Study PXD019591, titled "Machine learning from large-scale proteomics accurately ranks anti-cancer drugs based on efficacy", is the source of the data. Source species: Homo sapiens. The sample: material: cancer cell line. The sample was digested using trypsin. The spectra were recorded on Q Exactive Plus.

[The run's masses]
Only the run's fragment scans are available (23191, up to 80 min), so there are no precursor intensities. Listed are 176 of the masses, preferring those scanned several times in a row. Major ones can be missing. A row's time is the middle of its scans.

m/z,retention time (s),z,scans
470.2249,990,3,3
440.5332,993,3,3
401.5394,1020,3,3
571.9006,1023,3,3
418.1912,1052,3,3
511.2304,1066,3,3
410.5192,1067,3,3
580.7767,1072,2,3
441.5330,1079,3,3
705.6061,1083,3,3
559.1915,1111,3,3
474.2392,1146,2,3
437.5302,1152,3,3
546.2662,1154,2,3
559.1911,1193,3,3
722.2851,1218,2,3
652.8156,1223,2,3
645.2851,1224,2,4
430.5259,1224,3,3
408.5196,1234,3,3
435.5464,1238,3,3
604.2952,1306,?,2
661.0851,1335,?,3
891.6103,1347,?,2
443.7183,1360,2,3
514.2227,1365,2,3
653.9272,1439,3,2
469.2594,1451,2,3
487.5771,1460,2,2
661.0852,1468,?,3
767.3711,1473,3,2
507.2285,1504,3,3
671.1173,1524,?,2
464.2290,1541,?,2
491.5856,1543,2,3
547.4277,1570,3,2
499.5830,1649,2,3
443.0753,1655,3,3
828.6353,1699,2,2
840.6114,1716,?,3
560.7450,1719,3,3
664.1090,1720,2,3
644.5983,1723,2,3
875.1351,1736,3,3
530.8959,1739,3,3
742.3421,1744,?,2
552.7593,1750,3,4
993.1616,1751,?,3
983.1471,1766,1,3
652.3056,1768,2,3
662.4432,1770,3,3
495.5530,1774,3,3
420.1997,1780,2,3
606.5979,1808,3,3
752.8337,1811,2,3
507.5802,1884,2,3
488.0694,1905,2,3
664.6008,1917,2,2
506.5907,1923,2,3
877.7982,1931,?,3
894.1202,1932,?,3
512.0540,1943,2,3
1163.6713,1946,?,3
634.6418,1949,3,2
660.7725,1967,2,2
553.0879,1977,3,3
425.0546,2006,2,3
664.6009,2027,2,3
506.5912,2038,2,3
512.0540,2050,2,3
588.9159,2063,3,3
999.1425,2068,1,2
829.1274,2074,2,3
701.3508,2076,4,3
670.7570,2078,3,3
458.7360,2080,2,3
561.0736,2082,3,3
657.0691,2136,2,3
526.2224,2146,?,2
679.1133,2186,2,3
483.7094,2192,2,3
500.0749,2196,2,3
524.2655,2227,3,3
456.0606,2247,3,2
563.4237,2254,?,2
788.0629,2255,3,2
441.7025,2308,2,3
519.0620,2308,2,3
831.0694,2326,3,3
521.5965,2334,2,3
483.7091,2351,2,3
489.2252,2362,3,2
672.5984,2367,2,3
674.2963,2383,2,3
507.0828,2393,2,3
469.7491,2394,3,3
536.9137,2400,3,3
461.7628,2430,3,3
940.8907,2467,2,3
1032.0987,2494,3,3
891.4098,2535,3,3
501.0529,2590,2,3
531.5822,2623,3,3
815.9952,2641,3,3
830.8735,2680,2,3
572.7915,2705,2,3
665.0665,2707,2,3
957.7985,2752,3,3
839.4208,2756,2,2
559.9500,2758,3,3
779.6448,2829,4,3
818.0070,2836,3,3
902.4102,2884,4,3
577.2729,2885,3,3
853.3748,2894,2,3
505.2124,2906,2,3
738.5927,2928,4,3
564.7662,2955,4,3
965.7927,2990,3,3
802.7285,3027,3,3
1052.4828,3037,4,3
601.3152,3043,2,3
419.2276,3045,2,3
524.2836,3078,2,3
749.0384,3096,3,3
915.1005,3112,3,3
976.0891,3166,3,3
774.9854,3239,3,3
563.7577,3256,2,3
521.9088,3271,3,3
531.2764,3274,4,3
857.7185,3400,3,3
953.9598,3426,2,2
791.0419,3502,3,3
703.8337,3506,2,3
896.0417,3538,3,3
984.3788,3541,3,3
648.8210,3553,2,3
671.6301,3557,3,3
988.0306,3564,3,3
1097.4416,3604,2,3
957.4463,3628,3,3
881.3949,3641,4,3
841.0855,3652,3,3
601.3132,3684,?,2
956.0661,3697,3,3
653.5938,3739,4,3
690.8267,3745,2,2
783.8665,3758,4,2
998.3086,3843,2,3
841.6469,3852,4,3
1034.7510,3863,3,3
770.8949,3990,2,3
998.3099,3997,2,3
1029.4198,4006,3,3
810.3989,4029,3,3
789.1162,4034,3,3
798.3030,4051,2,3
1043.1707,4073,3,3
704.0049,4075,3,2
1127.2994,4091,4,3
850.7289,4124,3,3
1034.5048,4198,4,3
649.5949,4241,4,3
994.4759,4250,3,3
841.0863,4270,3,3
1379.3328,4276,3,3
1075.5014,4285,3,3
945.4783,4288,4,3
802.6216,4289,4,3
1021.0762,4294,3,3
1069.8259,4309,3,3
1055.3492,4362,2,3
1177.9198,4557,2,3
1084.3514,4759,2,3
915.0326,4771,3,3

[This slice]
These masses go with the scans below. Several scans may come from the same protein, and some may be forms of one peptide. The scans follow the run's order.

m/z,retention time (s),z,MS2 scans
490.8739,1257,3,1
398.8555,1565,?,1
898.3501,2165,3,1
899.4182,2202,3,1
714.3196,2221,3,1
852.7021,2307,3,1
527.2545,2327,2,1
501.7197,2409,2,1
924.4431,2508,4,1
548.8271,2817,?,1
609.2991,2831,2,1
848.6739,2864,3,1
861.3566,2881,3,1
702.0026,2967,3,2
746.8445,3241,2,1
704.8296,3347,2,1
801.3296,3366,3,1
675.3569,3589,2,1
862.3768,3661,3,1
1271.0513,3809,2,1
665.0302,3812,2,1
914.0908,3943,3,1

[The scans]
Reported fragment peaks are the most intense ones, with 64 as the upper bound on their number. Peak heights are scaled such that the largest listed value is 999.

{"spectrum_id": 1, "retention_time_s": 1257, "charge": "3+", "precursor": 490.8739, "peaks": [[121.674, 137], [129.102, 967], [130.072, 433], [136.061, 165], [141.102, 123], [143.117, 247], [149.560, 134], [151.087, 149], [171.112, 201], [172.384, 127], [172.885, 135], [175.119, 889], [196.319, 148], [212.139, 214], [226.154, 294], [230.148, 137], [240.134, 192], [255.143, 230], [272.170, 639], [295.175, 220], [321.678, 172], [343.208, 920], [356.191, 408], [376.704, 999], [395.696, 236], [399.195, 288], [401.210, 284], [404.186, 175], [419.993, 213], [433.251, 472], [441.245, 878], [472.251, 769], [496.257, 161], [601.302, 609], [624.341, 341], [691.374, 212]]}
Matched peaks:
175.12	y1
212.14	b2-H2O
230.15	b2
255.14	y2-NH3
272.17	y2
343.21	y3
472.25	y4
601.30	y5
ID: KTSQS(ph)EEEEAPR (likely); alternatively KTS(ph)QSEEEEAPR (unlikely)
The fragments leave the site open.
Protein: [F-actin]-monooxygenase MICAL3 (MICAL3, Q7RTP6)

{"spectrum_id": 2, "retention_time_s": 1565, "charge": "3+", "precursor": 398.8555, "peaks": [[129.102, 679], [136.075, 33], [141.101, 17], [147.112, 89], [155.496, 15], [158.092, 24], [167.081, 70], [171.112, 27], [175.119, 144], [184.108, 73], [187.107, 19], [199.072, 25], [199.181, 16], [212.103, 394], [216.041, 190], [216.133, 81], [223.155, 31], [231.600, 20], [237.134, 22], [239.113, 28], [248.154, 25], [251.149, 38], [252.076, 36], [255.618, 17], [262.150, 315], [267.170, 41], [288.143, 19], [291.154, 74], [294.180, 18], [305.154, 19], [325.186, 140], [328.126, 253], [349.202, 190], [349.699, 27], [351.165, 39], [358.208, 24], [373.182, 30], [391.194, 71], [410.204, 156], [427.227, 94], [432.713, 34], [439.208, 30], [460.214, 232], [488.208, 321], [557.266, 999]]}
Matched peaks:
158.09	y1-NH3
175.12	y1
184.11	int PN-CO
212.10	int PN
216.13	b2
262.15	y2
325.19	int PNL
328.13	y5(2+)
373.18	y3-H2O
391.19	y3
410.20	b4-NH3
427.23	b4
460.21	y4-H3PO4
557.27	y5-H3PO4
ID: SKPNLPS(ph)ESR (confident)
Protein: Serine/arginine-rich splicing factor 4 (SRSF4, Q08170)

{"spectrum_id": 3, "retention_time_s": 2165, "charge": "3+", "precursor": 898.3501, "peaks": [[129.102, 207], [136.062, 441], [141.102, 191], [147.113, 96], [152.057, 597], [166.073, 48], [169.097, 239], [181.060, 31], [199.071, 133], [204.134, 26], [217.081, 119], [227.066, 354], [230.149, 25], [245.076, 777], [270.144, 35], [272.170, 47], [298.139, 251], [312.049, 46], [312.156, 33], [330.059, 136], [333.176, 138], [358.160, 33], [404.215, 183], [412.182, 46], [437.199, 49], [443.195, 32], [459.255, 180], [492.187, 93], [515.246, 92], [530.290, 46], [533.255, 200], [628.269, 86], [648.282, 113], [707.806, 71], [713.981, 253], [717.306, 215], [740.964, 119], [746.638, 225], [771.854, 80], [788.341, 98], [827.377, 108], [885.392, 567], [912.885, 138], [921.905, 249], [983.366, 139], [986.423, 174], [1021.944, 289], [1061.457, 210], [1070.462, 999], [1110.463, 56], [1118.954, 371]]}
Matched peaks:
129.10	y1-H2O
147.11	y1
217.08	a2
227.07	b2-H2O
245.08	b2
298.14	int PAE
333.18	y3
358.16	b3
404.22	y4
412.18	int PAEN
437.20	b4-H2O
443.20	y9-H3PO4(2+)
492.19	y9(2+)
515.25	y5-H2O
533.26	y5
648.28	y6
717.31	y7-H3PO4
788.34	y8-H3PO4
885.39	y9-H3PO4
983.37	y9
ID: EDLPAENGETKTEES(ph)PAS(ph)DEAGEK (likely); alternatively EDLPAENGETKT(ph)EESPAS(ph)DEAGEK (unlikely); alternatively EDLPAENGET(ph)KTEESPAS(ph)DEAGEK (unlikely)
The fragments leave the site open.
Protein: Non-histone chromosomal protein HMG-14 (HMGN1, P05114)

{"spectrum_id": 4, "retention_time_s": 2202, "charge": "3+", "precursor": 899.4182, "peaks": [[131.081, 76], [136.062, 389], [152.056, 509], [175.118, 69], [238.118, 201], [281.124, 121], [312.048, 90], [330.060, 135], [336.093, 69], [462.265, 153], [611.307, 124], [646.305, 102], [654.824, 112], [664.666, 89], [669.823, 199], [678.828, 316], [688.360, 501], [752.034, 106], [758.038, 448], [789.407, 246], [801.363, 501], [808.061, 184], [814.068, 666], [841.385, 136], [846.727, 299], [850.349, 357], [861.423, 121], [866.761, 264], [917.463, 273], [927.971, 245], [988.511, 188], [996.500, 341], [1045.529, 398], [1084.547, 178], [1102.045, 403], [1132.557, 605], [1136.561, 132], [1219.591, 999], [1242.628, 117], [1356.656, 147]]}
Matched peaks:
131.08	a2
175.12	y1
238.12	b3-H2O
336.09	int PAS(ph)
462.27	y4
669.82	y13-H2O(2+)
678.83	y13(2+)
688.36	y6
789.41	y7
846.73	y25(3+)
866.76	precursor-H3PO4(3+)
917.46	y8
927.97	y19(2+)
988.51	y9
996.50	y20(2+)
1045.53	y10
1084.55	b12-H3PO4
1102.05	y22(2+)
1132.56	y11
1136.56	y23-H3PO4(2+)
1219.59	y12
1242.63	b14-H3PO4
1356.66	y13
ID: SAPAS(ph)PNHAGVLSAHSSGAQTPESLSR (probable); alternatively S(ph)APASPNHAGVLSAHSSGAQTPESLSR (unlikely)
The fragments leave the site open.
Protein: Forkhead box protein K2 (FOXK2, Q01167)

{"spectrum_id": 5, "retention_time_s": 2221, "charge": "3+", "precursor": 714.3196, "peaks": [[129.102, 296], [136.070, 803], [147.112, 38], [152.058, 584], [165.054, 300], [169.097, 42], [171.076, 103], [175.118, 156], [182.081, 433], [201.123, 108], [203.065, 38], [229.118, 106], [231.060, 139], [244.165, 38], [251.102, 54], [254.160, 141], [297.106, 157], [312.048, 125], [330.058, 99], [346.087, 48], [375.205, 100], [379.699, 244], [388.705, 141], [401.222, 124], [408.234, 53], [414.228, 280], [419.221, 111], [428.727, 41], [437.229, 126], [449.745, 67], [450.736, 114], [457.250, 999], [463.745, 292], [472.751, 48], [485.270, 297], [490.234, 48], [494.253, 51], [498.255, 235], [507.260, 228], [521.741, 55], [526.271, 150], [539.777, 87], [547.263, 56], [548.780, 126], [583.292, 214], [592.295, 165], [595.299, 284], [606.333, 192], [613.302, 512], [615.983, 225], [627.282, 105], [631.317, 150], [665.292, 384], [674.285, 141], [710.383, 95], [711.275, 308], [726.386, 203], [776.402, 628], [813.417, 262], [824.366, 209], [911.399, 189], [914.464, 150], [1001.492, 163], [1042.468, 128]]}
Matched peaks:
175.12	y1
254.16	b2
388.71	b8-H3PO4(2+)
408.23	b4
437.23	b9-H3PO4(2+)
457.25	y4
472.75	b10-H3PO4(2+)
521.74	b10(2+)
526.27	y5-H3PO4
606.33	b6
613.30	y6-H3PO4
711.28	y6
726.39	y7-H3PO4
776.40	b8-H3PO4
813.42	y8-H3PO4
824.37	y7
911.40	y8
914.46	y9-H3PO4
1001.49	y10-H3PO4
1042.47	b10
ID: RPPGPTTS(ph)PASTSLSS(ph)PGQR (likely); alternatively RPPGPTT(ph)SPASTSLSS(ph)PGQR (unlikely)
The fragments leave the site open.
Protein: 1-phosphatidylinositol 4,5-bisphosphate phosphodiesterase beta-3 (PLCB3, Q01970)

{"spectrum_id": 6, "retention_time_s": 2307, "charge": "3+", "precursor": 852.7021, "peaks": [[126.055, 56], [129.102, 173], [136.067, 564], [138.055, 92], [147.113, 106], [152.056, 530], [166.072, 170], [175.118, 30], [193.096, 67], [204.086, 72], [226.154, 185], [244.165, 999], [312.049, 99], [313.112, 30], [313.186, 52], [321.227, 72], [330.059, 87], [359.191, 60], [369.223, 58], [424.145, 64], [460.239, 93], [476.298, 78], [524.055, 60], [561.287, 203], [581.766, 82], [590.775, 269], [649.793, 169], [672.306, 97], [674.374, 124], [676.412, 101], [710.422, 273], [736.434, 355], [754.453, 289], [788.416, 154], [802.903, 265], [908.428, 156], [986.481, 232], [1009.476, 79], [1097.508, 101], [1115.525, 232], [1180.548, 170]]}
Matched peaks:
129.10	y1-H2O
147.11	y1
226.15	b2
244.17	y2
321.23	b3-H2O
359.19	y3
460.24	y4
476.30	b4
561.29	y5
581.77	b11-H2O(2+)
590.78	b11(2+)
672.31	b12(2+)
674.37	y6
788.42	y7
908.43	b8
986.48	y9-H3PO4
1009.48	b9
1115.53	y10-H3PO4
1180.55	b11
ID: KPLHADMDTNGYET(ph)DNLTTDPK (confident)
Protein: Mesoderm induction early response protein 1 (MIER1, Q8N108)

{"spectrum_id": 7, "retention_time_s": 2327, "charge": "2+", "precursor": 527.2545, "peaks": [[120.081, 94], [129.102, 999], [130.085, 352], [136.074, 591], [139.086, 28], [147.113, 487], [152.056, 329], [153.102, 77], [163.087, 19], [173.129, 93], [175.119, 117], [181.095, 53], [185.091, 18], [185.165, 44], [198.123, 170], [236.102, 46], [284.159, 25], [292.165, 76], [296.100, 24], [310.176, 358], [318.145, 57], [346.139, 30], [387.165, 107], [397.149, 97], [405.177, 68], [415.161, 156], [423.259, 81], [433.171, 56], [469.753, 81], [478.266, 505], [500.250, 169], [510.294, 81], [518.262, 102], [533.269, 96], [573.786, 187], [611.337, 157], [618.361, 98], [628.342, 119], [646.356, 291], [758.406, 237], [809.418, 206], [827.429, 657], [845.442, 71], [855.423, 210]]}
Matched peaks:
120.08	F immonium
129.10	y1-H2O
130.09	y1-NH3
136.07	Y immonium
147.11	y1
198.12	b2-H3PO4
292.17	y2-H2O
296.10	b2
310.18	y2
423.26	y3
478.27	precursor-H3PO4(2+)
510.29	y4
533.27	b5-H3PO4
611.34	y5
646.36	b6-H3PO4
758.41	y6
809.42	b7-H3PO4
827.43	y7-H3PO4
ID: KS(ph)FTSLYK (confident)
Protein: Centrosomal protein of 170 kDa (CEP170, Q5SW79)

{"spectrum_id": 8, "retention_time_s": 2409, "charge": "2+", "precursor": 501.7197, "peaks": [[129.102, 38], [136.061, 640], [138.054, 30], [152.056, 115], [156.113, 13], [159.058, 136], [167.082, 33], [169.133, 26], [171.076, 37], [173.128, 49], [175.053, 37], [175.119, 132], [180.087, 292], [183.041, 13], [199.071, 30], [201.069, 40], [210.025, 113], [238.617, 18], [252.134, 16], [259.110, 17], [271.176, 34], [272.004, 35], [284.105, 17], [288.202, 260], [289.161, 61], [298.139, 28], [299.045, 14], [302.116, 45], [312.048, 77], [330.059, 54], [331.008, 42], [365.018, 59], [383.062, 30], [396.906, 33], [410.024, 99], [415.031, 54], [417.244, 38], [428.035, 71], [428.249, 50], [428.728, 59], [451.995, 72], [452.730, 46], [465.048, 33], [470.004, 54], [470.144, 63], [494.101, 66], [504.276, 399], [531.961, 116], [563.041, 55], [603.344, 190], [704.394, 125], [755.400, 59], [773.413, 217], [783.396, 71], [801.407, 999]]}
Matched peaks:
175.12	y1
201.07	b2-H3PO4
271.18	y2-NH3
288.20	y2
299.05	b2
302.12	b3-H3PO4
417.24	y3
452.73	precursor-H3PO4(2+)
504.28	y4
603.34	y5
704.39	y6
773.41	y7-H3PO4
ID: MS(ph)TVSELR (confident)
Protein: Kinesin-like protein KIF2C (KIF2C, Q99661)

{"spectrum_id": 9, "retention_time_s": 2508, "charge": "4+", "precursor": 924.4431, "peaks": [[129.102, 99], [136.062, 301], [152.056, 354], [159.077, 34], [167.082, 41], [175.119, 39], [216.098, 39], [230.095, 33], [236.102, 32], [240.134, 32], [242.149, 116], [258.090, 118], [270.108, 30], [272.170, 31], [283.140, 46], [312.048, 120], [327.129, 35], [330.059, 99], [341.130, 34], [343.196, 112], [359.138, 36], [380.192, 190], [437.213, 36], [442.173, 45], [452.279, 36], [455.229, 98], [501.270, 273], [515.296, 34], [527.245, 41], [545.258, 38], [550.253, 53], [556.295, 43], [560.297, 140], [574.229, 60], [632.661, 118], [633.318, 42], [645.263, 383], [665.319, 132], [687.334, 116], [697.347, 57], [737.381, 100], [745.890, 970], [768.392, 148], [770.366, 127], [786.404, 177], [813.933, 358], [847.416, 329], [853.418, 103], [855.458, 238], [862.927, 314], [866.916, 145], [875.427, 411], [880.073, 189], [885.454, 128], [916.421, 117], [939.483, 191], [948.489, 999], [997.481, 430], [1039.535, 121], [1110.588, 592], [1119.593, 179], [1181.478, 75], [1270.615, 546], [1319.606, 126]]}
Matched peaks:
129.10	y1-H2O
216.10	int TGG
242.15	b3
270.11	int PGN(deam)
283.14	int NAP
327.13	int PGN(deam)G
341.13	int PC(cam)T-H2O
343.20	b4
359.14	int PC(cam)T
560.30	y10(2+)
574.23	int PC(cam)TTN
645.26	int PC(cam)TTNA
665.32	y19(3+)
687.33	b8
768.39	b9-H2O
770.37	y14(2+)
786.40	b9
813.93	y16-H3PO4(2+)
862.93	y16(2+)
880.07	y25(3+)
948.49	y19-H3PO4(2+)
997.48	y19(2+)
1039.54	b12-H2O
1119.59	y10
1270.62	y25-H3PO4(2+)
1319.61	y25(2+)
ID: GALTGGTEVSALPC(cam)TTNAPGN(deam)GKPVGS(ph)PHVVTSHQSK (probable)
Protein: Ensconsin (MAP7, Q14244)

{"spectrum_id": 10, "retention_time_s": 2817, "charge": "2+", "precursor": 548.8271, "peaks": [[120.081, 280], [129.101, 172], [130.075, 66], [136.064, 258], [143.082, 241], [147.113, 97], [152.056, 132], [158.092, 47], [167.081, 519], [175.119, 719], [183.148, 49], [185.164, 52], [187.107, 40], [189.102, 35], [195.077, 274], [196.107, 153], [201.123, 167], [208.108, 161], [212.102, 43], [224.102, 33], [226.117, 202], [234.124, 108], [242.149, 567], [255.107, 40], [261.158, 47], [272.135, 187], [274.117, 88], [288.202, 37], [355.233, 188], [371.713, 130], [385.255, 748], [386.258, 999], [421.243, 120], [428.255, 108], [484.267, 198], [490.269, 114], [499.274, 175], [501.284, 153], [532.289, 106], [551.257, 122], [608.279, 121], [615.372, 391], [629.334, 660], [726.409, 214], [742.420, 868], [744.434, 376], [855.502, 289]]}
Matched peaks: no ion series assigned
ID: unidentified

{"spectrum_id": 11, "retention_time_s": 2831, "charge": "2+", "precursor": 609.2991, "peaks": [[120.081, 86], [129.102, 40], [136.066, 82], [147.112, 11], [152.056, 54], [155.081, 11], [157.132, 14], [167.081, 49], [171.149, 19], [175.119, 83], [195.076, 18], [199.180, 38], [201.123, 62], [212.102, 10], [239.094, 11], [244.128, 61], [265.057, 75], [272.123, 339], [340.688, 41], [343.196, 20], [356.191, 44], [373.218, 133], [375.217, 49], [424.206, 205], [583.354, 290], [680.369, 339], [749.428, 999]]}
Matched peaks: no ion series assigned
ID: no confident match

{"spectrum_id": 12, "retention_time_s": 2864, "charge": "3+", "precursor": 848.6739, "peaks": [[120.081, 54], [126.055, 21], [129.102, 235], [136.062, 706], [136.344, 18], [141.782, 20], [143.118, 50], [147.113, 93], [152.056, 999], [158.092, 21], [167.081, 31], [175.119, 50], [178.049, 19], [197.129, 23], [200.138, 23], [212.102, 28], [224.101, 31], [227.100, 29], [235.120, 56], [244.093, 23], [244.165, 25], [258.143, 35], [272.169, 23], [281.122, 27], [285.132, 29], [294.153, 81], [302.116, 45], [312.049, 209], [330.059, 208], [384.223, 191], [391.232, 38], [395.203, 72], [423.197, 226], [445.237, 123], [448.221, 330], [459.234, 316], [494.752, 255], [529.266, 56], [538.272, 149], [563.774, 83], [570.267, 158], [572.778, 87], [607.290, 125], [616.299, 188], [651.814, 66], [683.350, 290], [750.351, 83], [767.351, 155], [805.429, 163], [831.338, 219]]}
Matched peaks:
120.08	F immonium
129.10	y1-H2O
147.11	y1
212.10	b4(2+)
258.14	a3
302.12	int PGM(ox)
384.22	y4-CH4SO
395.20	a4
423.20	b4
448.22	y4
459.23	b8(2+)
494.75	b9(2+)
529.27	b10-H3PO4(2+)
570.27	b5
572.78	b11-H3PO4(2+)
616.30	b12-H3PO4(2+)
651.81	b13-H3PO4(2+)
683.35	b6
ID: DGLHFLPHAS(ph)SSAQSPC(cam)GS(ph)PGM(ox)K (possible); alternatively DGLHFLPHASS(ph)SAQSPC(cam)GS(ph)PGM(ox)K (unlikely); alternatively DGLHFLPHAS(ph)SSAQS(ph)PC(cam)GSPGM(ox)K (unlikely)
The fragments leave the site open.
Protein: Girdin (CCDC88A, Q3V6T2)

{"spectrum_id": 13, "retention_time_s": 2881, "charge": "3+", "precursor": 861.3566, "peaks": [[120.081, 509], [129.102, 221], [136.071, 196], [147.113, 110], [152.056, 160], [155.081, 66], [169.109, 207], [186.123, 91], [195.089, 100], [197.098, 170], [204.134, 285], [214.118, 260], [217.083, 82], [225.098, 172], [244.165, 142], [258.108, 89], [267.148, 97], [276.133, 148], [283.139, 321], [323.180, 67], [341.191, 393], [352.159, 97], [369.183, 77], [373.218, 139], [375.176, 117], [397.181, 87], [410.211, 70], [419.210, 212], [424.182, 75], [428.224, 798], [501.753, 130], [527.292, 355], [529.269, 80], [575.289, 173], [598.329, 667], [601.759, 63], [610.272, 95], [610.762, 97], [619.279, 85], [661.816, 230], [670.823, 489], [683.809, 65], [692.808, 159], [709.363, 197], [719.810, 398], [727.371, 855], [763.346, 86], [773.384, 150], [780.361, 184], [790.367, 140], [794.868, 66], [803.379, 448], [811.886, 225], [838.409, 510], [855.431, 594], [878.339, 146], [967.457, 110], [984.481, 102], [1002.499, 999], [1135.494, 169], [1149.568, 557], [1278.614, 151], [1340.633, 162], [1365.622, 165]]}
Matched peaks:
120.08	F immonium
129.10	y1-H2O
147.11	y1
155.08	int PG
186.12	a2
195.09	int HG
204.13	y2
214.12	b2
217.08	int SE
225.10	int SH
258.11	int QE
276.13	int FQ
283.14	b3-H3PO4
323.18	y3-H2O
341.19	y3
397.18	b4-H3PO4
410.21	y4-H2O
419.21	y8-H2O(2+)
428.22	y4
501.75	y9(2+)
527.29	y5
575.29	y10(2+)
598.33	y6
709.36	y7-H2O
727.37	y7
794.87	y15-H2O(2+)
838.41	y8-NH3
855.43	y8
878.34	b8-H3PO4
984.48	y9-H2O
1002.50	y9
1149.57	y10
1278.61	y11
ID: VNS(ph)NGKES(ph)PGSSEFFQEAVSHGK (possible); alternatively VNSNGKES(ph)PGS(ph)SEFFQEAVSHGK (unlikely); alternatively VNS(ph)NGKESPGS(ph)SEFFQEAVSHGK (unlikely)
The fragments leave the site open.
Protein: Mesoderm induction early response protein 1 (MIER1, Q8N108)

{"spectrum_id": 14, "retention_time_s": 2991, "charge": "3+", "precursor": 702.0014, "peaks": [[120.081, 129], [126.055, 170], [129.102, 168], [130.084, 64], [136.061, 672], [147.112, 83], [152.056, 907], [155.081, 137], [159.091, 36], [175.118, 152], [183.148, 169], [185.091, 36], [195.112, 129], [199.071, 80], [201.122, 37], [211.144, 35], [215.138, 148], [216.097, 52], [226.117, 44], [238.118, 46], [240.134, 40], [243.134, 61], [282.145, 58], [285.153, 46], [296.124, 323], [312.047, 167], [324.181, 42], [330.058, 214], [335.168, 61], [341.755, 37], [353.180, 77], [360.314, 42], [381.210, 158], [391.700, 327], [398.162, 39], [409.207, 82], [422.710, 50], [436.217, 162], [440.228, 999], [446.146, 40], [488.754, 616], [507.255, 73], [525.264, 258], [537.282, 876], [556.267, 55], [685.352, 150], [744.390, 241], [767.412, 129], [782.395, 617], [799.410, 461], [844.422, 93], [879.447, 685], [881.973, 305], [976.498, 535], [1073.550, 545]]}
Matched peaks:
155.08	int PG
175.12	y1
183.15	int PL-CO
185.09	int PS
195.11	int PP
199.07	b2-H3PO4
211.14	int PL
226.12	int QP
282.15	int PPS
296.12	b3-H3PO4
353.18	int PPSA
391.70	y7(2+)
409.21	b4-H3PO4
440.23	y8(2+)
488.75	y9(2+)
525.26	int PPSATA
537.28	y10(2+)
685.35	y6
782.40	y7
799.41	y16(2+)
879.45	y8
976.50	y9
1073.55	y10
ID: S(ph)EPLPPSATAPPPPGPMQPR (probable)
Protein: Histone deacetylase 7 (HDAC7, Q8WUI4)

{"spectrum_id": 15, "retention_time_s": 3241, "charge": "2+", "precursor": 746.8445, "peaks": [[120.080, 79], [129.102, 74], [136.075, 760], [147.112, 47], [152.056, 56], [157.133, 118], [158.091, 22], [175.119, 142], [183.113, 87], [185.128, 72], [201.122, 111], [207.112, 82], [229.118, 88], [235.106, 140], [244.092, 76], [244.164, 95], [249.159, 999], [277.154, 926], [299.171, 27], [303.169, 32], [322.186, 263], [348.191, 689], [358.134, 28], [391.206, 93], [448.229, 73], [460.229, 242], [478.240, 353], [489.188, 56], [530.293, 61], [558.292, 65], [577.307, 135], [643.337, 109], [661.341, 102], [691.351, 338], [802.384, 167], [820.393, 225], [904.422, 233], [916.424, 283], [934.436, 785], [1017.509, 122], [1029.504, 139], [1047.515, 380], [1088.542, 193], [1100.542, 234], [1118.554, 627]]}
Matched peaks:
120.08	F immonium
136.08	Y immonium
157.13	int AL-CO
158.09	y1-NH3
175.12	y1
185.13	int AL
207.11	int YA-CO
235.11	int YA
244.09	int NE
249.16	a2
277.15	b2
299.17	int ALN
322.19	y2
348.19	b3
358.13	int NEN
391.21	y3-H3PO4
478.24	y4-H3PO4
489.19	y3
558.29	b5-NH3
577.31	y5-H3PO4
691.35	y6-H3PO4
820.39	y7-H3PO4
934.44	y8-H3PO4
1047.52	y9-H3PO4
1118.55	y10-H3PO4
ID: IYALNENVSS(ph)FR (confident)
Protein: UV radiation resistance-associated gene protein (UVRAG, Q9P2Y5)

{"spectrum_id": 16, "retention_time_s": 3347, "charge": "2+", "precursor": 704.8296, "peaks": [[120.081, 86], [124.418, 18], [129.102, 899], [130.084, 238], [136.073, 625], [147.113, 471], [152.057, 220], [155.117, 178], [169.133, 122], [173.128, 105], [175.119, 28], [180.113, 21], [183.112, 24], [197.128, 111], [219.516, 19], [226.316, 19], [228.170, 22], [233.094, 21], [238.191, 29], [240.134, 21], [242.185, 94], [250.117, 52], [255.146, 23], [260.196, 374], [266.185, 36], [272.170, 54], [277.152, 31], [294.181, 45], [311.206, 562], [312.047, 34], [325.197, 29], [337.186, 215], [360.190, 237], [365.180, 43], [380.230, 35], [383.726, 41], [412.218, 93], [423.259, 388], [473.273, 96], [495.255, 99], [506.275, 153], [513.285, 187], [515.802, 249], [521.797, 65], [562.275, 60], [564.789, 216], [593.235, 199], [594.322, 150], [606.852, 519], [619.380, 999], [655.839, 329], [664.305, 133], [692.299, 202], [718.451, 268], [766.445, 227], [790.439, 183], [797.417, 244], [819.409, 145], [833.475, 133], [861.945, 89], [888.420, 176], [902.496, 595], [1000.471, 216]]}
Matched peaks:
129.10	y1-H2O
130.08	y1-NH3
136.07	Y immonium
147.11	y1
169.13	int VP-CO
183.11	b2-H3PO4
197.13	int VP
242.19	y2-H2O
260.20	y2
277.15	int YL
311.21	b3-H3PO4
360.19	int PVY
423.26	y3
473.27	int PVYL
515.80	y9-H3PO4(2+)
564.79	y9(2+)
593.24	b5-H3PO4
619.38	y5
655.84	precursor-H3PO4(2+)
692.30	b6-H3PO4
718.45	y6
833.48	y7
888.42	b8-H3PO4
902.50	y8-H3PO4
1000.47	y8
ID: S(ph)IKS(ph)DVPVYLK (confident)
Protein: Centrosomal protein of 170 kDa (CEP170, Q5SW79)

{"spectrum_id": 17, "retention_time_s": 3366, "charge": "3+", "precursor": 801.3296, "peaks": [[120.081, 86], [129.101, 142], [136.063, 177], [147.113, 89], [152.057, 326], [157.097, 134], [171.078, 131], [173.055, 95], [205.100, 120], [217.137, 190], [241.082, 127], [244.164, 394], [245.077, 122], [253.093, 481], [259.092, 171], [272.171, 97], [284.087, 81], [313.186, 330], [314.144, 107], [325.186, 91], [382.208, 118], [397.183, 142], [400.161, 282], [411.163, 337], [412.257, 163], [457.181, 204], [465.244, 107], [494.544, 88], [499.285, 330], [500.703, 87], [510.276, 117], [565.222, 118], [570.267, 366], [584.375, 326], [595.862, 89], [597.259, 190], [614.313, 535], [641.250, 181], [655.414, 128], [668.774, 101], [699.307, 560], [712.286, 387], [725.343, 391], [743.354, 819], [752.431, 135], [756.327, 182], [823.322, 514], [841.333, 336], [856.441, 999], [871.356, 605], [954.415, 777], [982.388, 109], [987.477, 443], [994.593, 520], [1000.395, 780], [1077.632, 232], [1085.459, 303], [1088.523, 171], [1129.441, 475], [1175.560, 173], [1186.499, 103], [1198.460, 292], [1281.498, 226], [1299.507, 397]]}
Matched peaks:
120.08	F immonium
129.10	y1-H2O
147.11	y1
157.10	y3-H3PO4(2+)
173.06	int GD
241.08	int EE-H2O
244.16	y2
245.08	int DE
253.09	b2
259.09	int EE
313.19	y3-H3PO4
400.16	b3
411.16	y3
412.26	y4-H3PO4
457.18	b4
499.29	y5-H3PO4
500.70	b9(2+)
565.22	b10(2+)
570.27	b5
597.26	y5
614.31	y6-H3PO4
699.31	b6
712.29	y6
743.35	y7-H3PO4
756.33	b7
823.32	y7-H2O
841.33	y7
856.44	y8-H3PO4
871.36	b8
954.42	y8
982.39	b9-H2O
987.48	y9-H3PO4
1000.40	b9
1085.46	y9
1088.52	y10-H3PO4
1129.44	b10
1175.56	y11-H3PO4
1186.50	y10
1198.46	b11-H2O
1299.51	b12-H2O
ID: DHFGLEGDEESTMLEDSVS(ph)PK (confident)
Protein: Talin-1 (TLN1, Q9Y490)

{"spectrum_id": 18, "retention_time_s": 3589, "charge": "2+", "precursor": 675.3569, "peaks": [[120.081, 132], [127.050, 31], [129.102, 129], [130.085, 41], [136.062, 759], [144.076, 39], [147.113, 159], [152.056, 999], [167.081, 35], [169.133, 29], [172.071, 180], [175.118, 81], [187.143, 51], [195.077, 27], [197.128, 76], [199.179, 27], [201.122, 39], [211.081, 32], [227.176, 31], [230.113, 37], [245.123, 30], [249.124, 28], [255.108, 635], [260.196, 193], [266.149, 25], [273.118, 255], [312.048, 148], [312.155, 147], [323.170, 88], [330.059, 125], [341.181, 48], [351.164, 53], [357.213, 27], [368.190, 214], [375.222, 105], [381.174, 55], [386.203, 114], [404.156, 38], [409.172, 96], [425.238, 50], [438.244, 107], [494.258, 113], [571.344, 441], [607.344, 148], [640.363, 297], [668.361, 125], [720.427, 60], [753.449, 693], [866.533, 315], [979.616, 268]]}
Matched peaks:
129.10	y1-H2O
130.09	y1-NH3
144.08	a2
147.11	y1
169.13	int PV-CO
172.07	b2
197.13	int PV
199.18	int LI-CO
227.18	int LI
245.12	a3
255.11	b3-H2O
260.20	y2
273.12	b3
312.16	int PVD
357.21	y3-H2O
368.19	b4-H2O
375.22	y3
386.20	b4
425.24	int PVDI
571.34	y5
640.36	y6-H3PO4
753.45	y7-H3PO4
866.53	y8-H3PO4
979.62	y9-H3PO4
ID: NGTLILS(ph)PVDIK (confident)
Protein: 40S small subunit processome assembly factor 1 (FSAF1, Q8NDD1)

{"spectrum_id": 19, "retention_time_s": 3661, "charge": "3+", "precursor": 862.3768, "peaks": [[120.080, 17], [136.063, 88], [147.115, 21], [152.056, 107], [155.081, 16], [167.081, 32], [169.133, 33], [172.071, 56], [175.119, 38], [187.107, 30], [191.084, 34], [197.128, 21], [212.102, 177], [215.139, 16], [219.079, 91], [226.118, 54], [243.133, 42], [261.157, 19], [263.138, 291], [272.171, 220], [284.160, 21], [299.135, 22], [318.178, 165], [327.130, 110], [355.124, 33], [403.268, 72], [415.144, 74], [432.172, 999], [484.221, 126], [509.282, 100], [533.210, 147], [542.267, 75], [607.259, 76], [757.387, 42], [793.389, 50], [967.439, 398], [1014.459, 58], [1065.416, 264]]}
Matched peaks:
175.12	y1
191.08	a2
219.08	b2
272.17	y2
284.16	int VPS
299.14	int PNS
484.22	b5-H3PO4
509.28	y5-H3PO4
533.21	y9(2+)
607.26	y5
967.44	y9-H3PO4
1065.42	y9
ID: SMVS(ph)PVPSPTGTISVPNSC(cam)PAS(ph)PR (possible); alternatively SMVSPVPS(ph)PTGTISVPNSC(cam)PAS(ph)PR (unlikely)
The fragments leave the site open.
Protein: Forkhead box protein K1 (FOXK1, P85037), if the peptide is right

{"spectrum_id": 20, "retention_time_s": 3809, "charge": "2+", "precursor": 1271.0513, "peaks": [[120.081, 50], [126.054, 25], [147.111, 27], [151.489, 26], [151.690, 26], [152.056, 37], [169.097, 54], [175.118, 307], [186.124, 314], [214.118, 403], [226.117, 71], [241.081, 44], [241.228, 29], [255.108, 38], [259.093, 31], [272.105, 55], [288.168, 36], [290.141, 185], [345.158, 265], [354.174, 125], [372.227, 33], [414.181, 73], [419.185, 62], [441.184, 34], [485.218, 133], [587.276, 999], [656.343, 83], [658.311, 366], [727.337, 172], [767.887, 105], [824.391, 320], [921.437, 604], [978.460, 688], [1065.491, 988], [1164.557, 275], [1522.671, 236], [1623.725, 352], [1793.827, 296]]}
Matched peaks:
120.08	F immonium
169.10	int AP
175.12	y1
186.12	a2
214.12	b2
290.14	y2
345.16	b3
414.18	b4-H2O
419.19	y3
485.22	b5-H2O
587.28	y5
658.31	y6
727.34	y7-H3PO4
824.39	y8-H3PO4
921.44	b9
978.46	y10-H3PO4
1065.49	y11-H3PO4
1164.56	y12-H3PO4
1522.67	b15
1623.73	y16-H3PO4
1793.83	y18-H3PO4
ID: NVMSAFGLTDDQVSGPPS(ph)APAEDR (confident)
Protein: Protein TFG (TFG, Q92734)

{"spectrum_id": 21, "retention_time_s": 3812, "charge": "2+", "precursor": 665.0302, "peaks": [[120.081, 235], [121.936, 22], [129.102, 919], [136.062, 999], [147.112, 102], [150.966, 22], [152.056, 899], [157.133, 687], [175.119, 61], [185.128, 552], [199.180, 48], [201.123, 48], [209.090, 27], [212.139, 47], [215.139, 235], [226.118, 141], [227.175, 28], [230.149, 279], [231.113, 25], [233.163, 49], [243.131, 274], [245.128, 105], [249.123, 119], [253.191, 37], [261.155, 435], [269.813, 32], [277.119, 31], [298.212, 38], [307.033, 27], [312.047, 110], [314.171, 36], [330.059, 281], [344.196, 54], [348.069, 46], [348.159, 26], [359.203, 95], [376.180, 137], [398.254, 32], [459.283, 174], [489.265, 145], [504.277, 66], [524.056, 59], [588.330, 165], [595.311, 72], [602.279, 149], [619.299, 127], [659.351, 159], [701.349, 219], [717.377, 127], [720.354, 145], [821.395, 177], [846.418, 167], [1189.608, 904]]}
Matched peaks: no ion series assigned
ID: no peptide assigned

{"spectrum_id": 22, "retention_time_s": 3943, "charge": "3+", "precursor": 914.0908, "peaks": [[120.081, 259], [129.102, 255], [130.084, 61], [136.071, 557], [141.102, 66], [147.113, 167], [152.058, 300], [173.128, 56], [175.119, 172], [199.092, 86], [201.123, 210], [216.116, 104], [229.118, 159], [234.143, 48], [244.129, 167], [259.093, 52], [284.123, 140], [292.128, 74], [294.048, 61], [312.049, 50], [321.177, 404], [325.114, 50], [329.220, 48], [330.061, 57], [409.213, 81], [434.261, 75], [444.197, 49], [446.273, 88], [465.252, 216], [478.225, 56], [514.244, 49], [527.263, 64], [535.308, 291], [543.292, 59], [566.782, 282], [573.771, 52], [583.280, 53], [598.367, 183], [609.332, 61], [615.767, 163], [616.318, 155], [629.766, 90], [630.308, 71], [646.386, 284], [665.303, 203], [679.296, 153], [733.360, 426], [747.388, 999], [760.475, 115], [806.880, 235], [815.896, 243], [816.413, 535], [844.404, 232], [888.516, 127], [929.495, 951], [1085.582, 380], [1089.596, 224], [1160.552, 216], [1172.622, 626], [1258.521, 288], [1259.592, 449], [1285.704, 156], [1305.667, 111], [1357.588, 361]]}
Matched peaks:
120.08	F immonium
129.10	y1-H2O
130.08	y1-NH3
147.11	y1
201.12	a2
229.12	b2
234.14	y2
244.13	int SGV
292.13	int YQ
321.18	y3
434.26	y4
465.25	y9-H3PO4(2+)
514.24	y9(2+)
535.31	y5
543.29	y11-H3PO4(2+)
583.28	y11-H2O(2+)
629.77	b11(2+)
630.31	b12-H3PO4(2+)
679.30	b12(2+)
733.36	b6
747.39	y7
816.41	y8-H3PO4
929.50	y9-H3PO4
1085.58	y11-H3PO4
1160.55	b11-H3PO4
1172.62	y12-H3PO4
1258.52	b11
1285.70	y13-H3PO4
1357.59	b12
ID: IDYQGRPS(ph)GGFVISGVLS(ph)PDTISSK (confident)
Protein: Centromere protein C (CENPC, Q03188)

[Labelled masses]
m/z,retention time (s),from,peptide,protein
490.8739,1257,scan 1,KTSQS(ph)EEEEAPR (site uncertain),MICAL3
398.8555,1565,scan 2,SKPNLPS(ph)ESR,SRSF4
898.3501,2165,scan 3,EDLPAENGETKTEES(ph)PAS(ph)DEAGEK (site uncertain),HMGN1
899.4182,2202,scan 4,SAPAS(ph)PNHAGVLSAHSSGAQTPESLSR (site uncertain),FOXK2
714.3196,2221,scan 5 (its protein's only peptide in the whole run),RPPGPTTS(ph)PASTSLSS(ph)PGQR (site uncertain),PLCB3 (rests on one peptide)
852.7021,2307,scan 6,KPLHADMDTNGYET(ph)DNLTTDPK,MIER1
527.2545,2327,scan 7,KS(ph)FTSLYK,CEP170
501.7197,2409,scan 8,MS(ph)TVSELR,KIF2C
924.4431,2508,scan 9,GALTGGTEVSALPC(cam)TTNAPGN(deam)GKPVGS(ph)PHVVTSHQSK,MAP7
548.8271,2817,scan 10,unknown,-
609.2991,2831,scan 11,unknown,-
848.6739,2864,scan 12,DGLHFLPHAS(ph)SSAQSPC(cam)GS(ph)PGM(ox)K (site uncertain),CCDC88A
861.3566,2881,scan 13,VNS(ph)NGKES(ph)PGSSEFFQEAVSHGK (site uncertain),MIER1
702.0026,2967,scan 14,S(ph)EPLPPSATAPPPPGPMQPR,HDAC7
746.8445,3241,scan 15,IYALNENVSS(ph)FR,UVRAG
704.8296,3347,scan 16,S(ph)IKS(ph)DVPVYLK,CEP170
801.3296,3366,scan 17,DHFGLEGDEESTMLEDSVS(ph)PK,TLN1
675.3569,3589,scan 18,NGTLILS(ph)PVDIK,FSAF1
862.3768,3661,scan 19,SMVS(ph)PVPSPTGTISVPNSC(cam)PAS(ph)PR (uncertain),"FOXK1, if the peptide is right"
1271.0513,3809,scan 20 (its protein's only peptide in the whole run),NVMSAFGLTDDQVSGPPS(ph)APAEDR,TFG (rests on one peptide)
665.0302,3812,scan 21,unknown,-
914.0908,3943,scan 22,IDYQGRPS(ph)GGFVISGVLS(ph)PDTISSK,CENPC

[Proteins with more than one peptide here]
- Scans 6 and 13: 2 peptides of Mesoderm induction early response protein 1 (MIER1, Q8N108). These scans cover residues 435-456 and 481-503 of its 512 residues.
- Scans 7 and 16: 2 peptides of Centrosomal protein of 170 kDa (CEP170, Q5SW79). These scans cover residues 356-366 and 957-964 of its 1584 residues.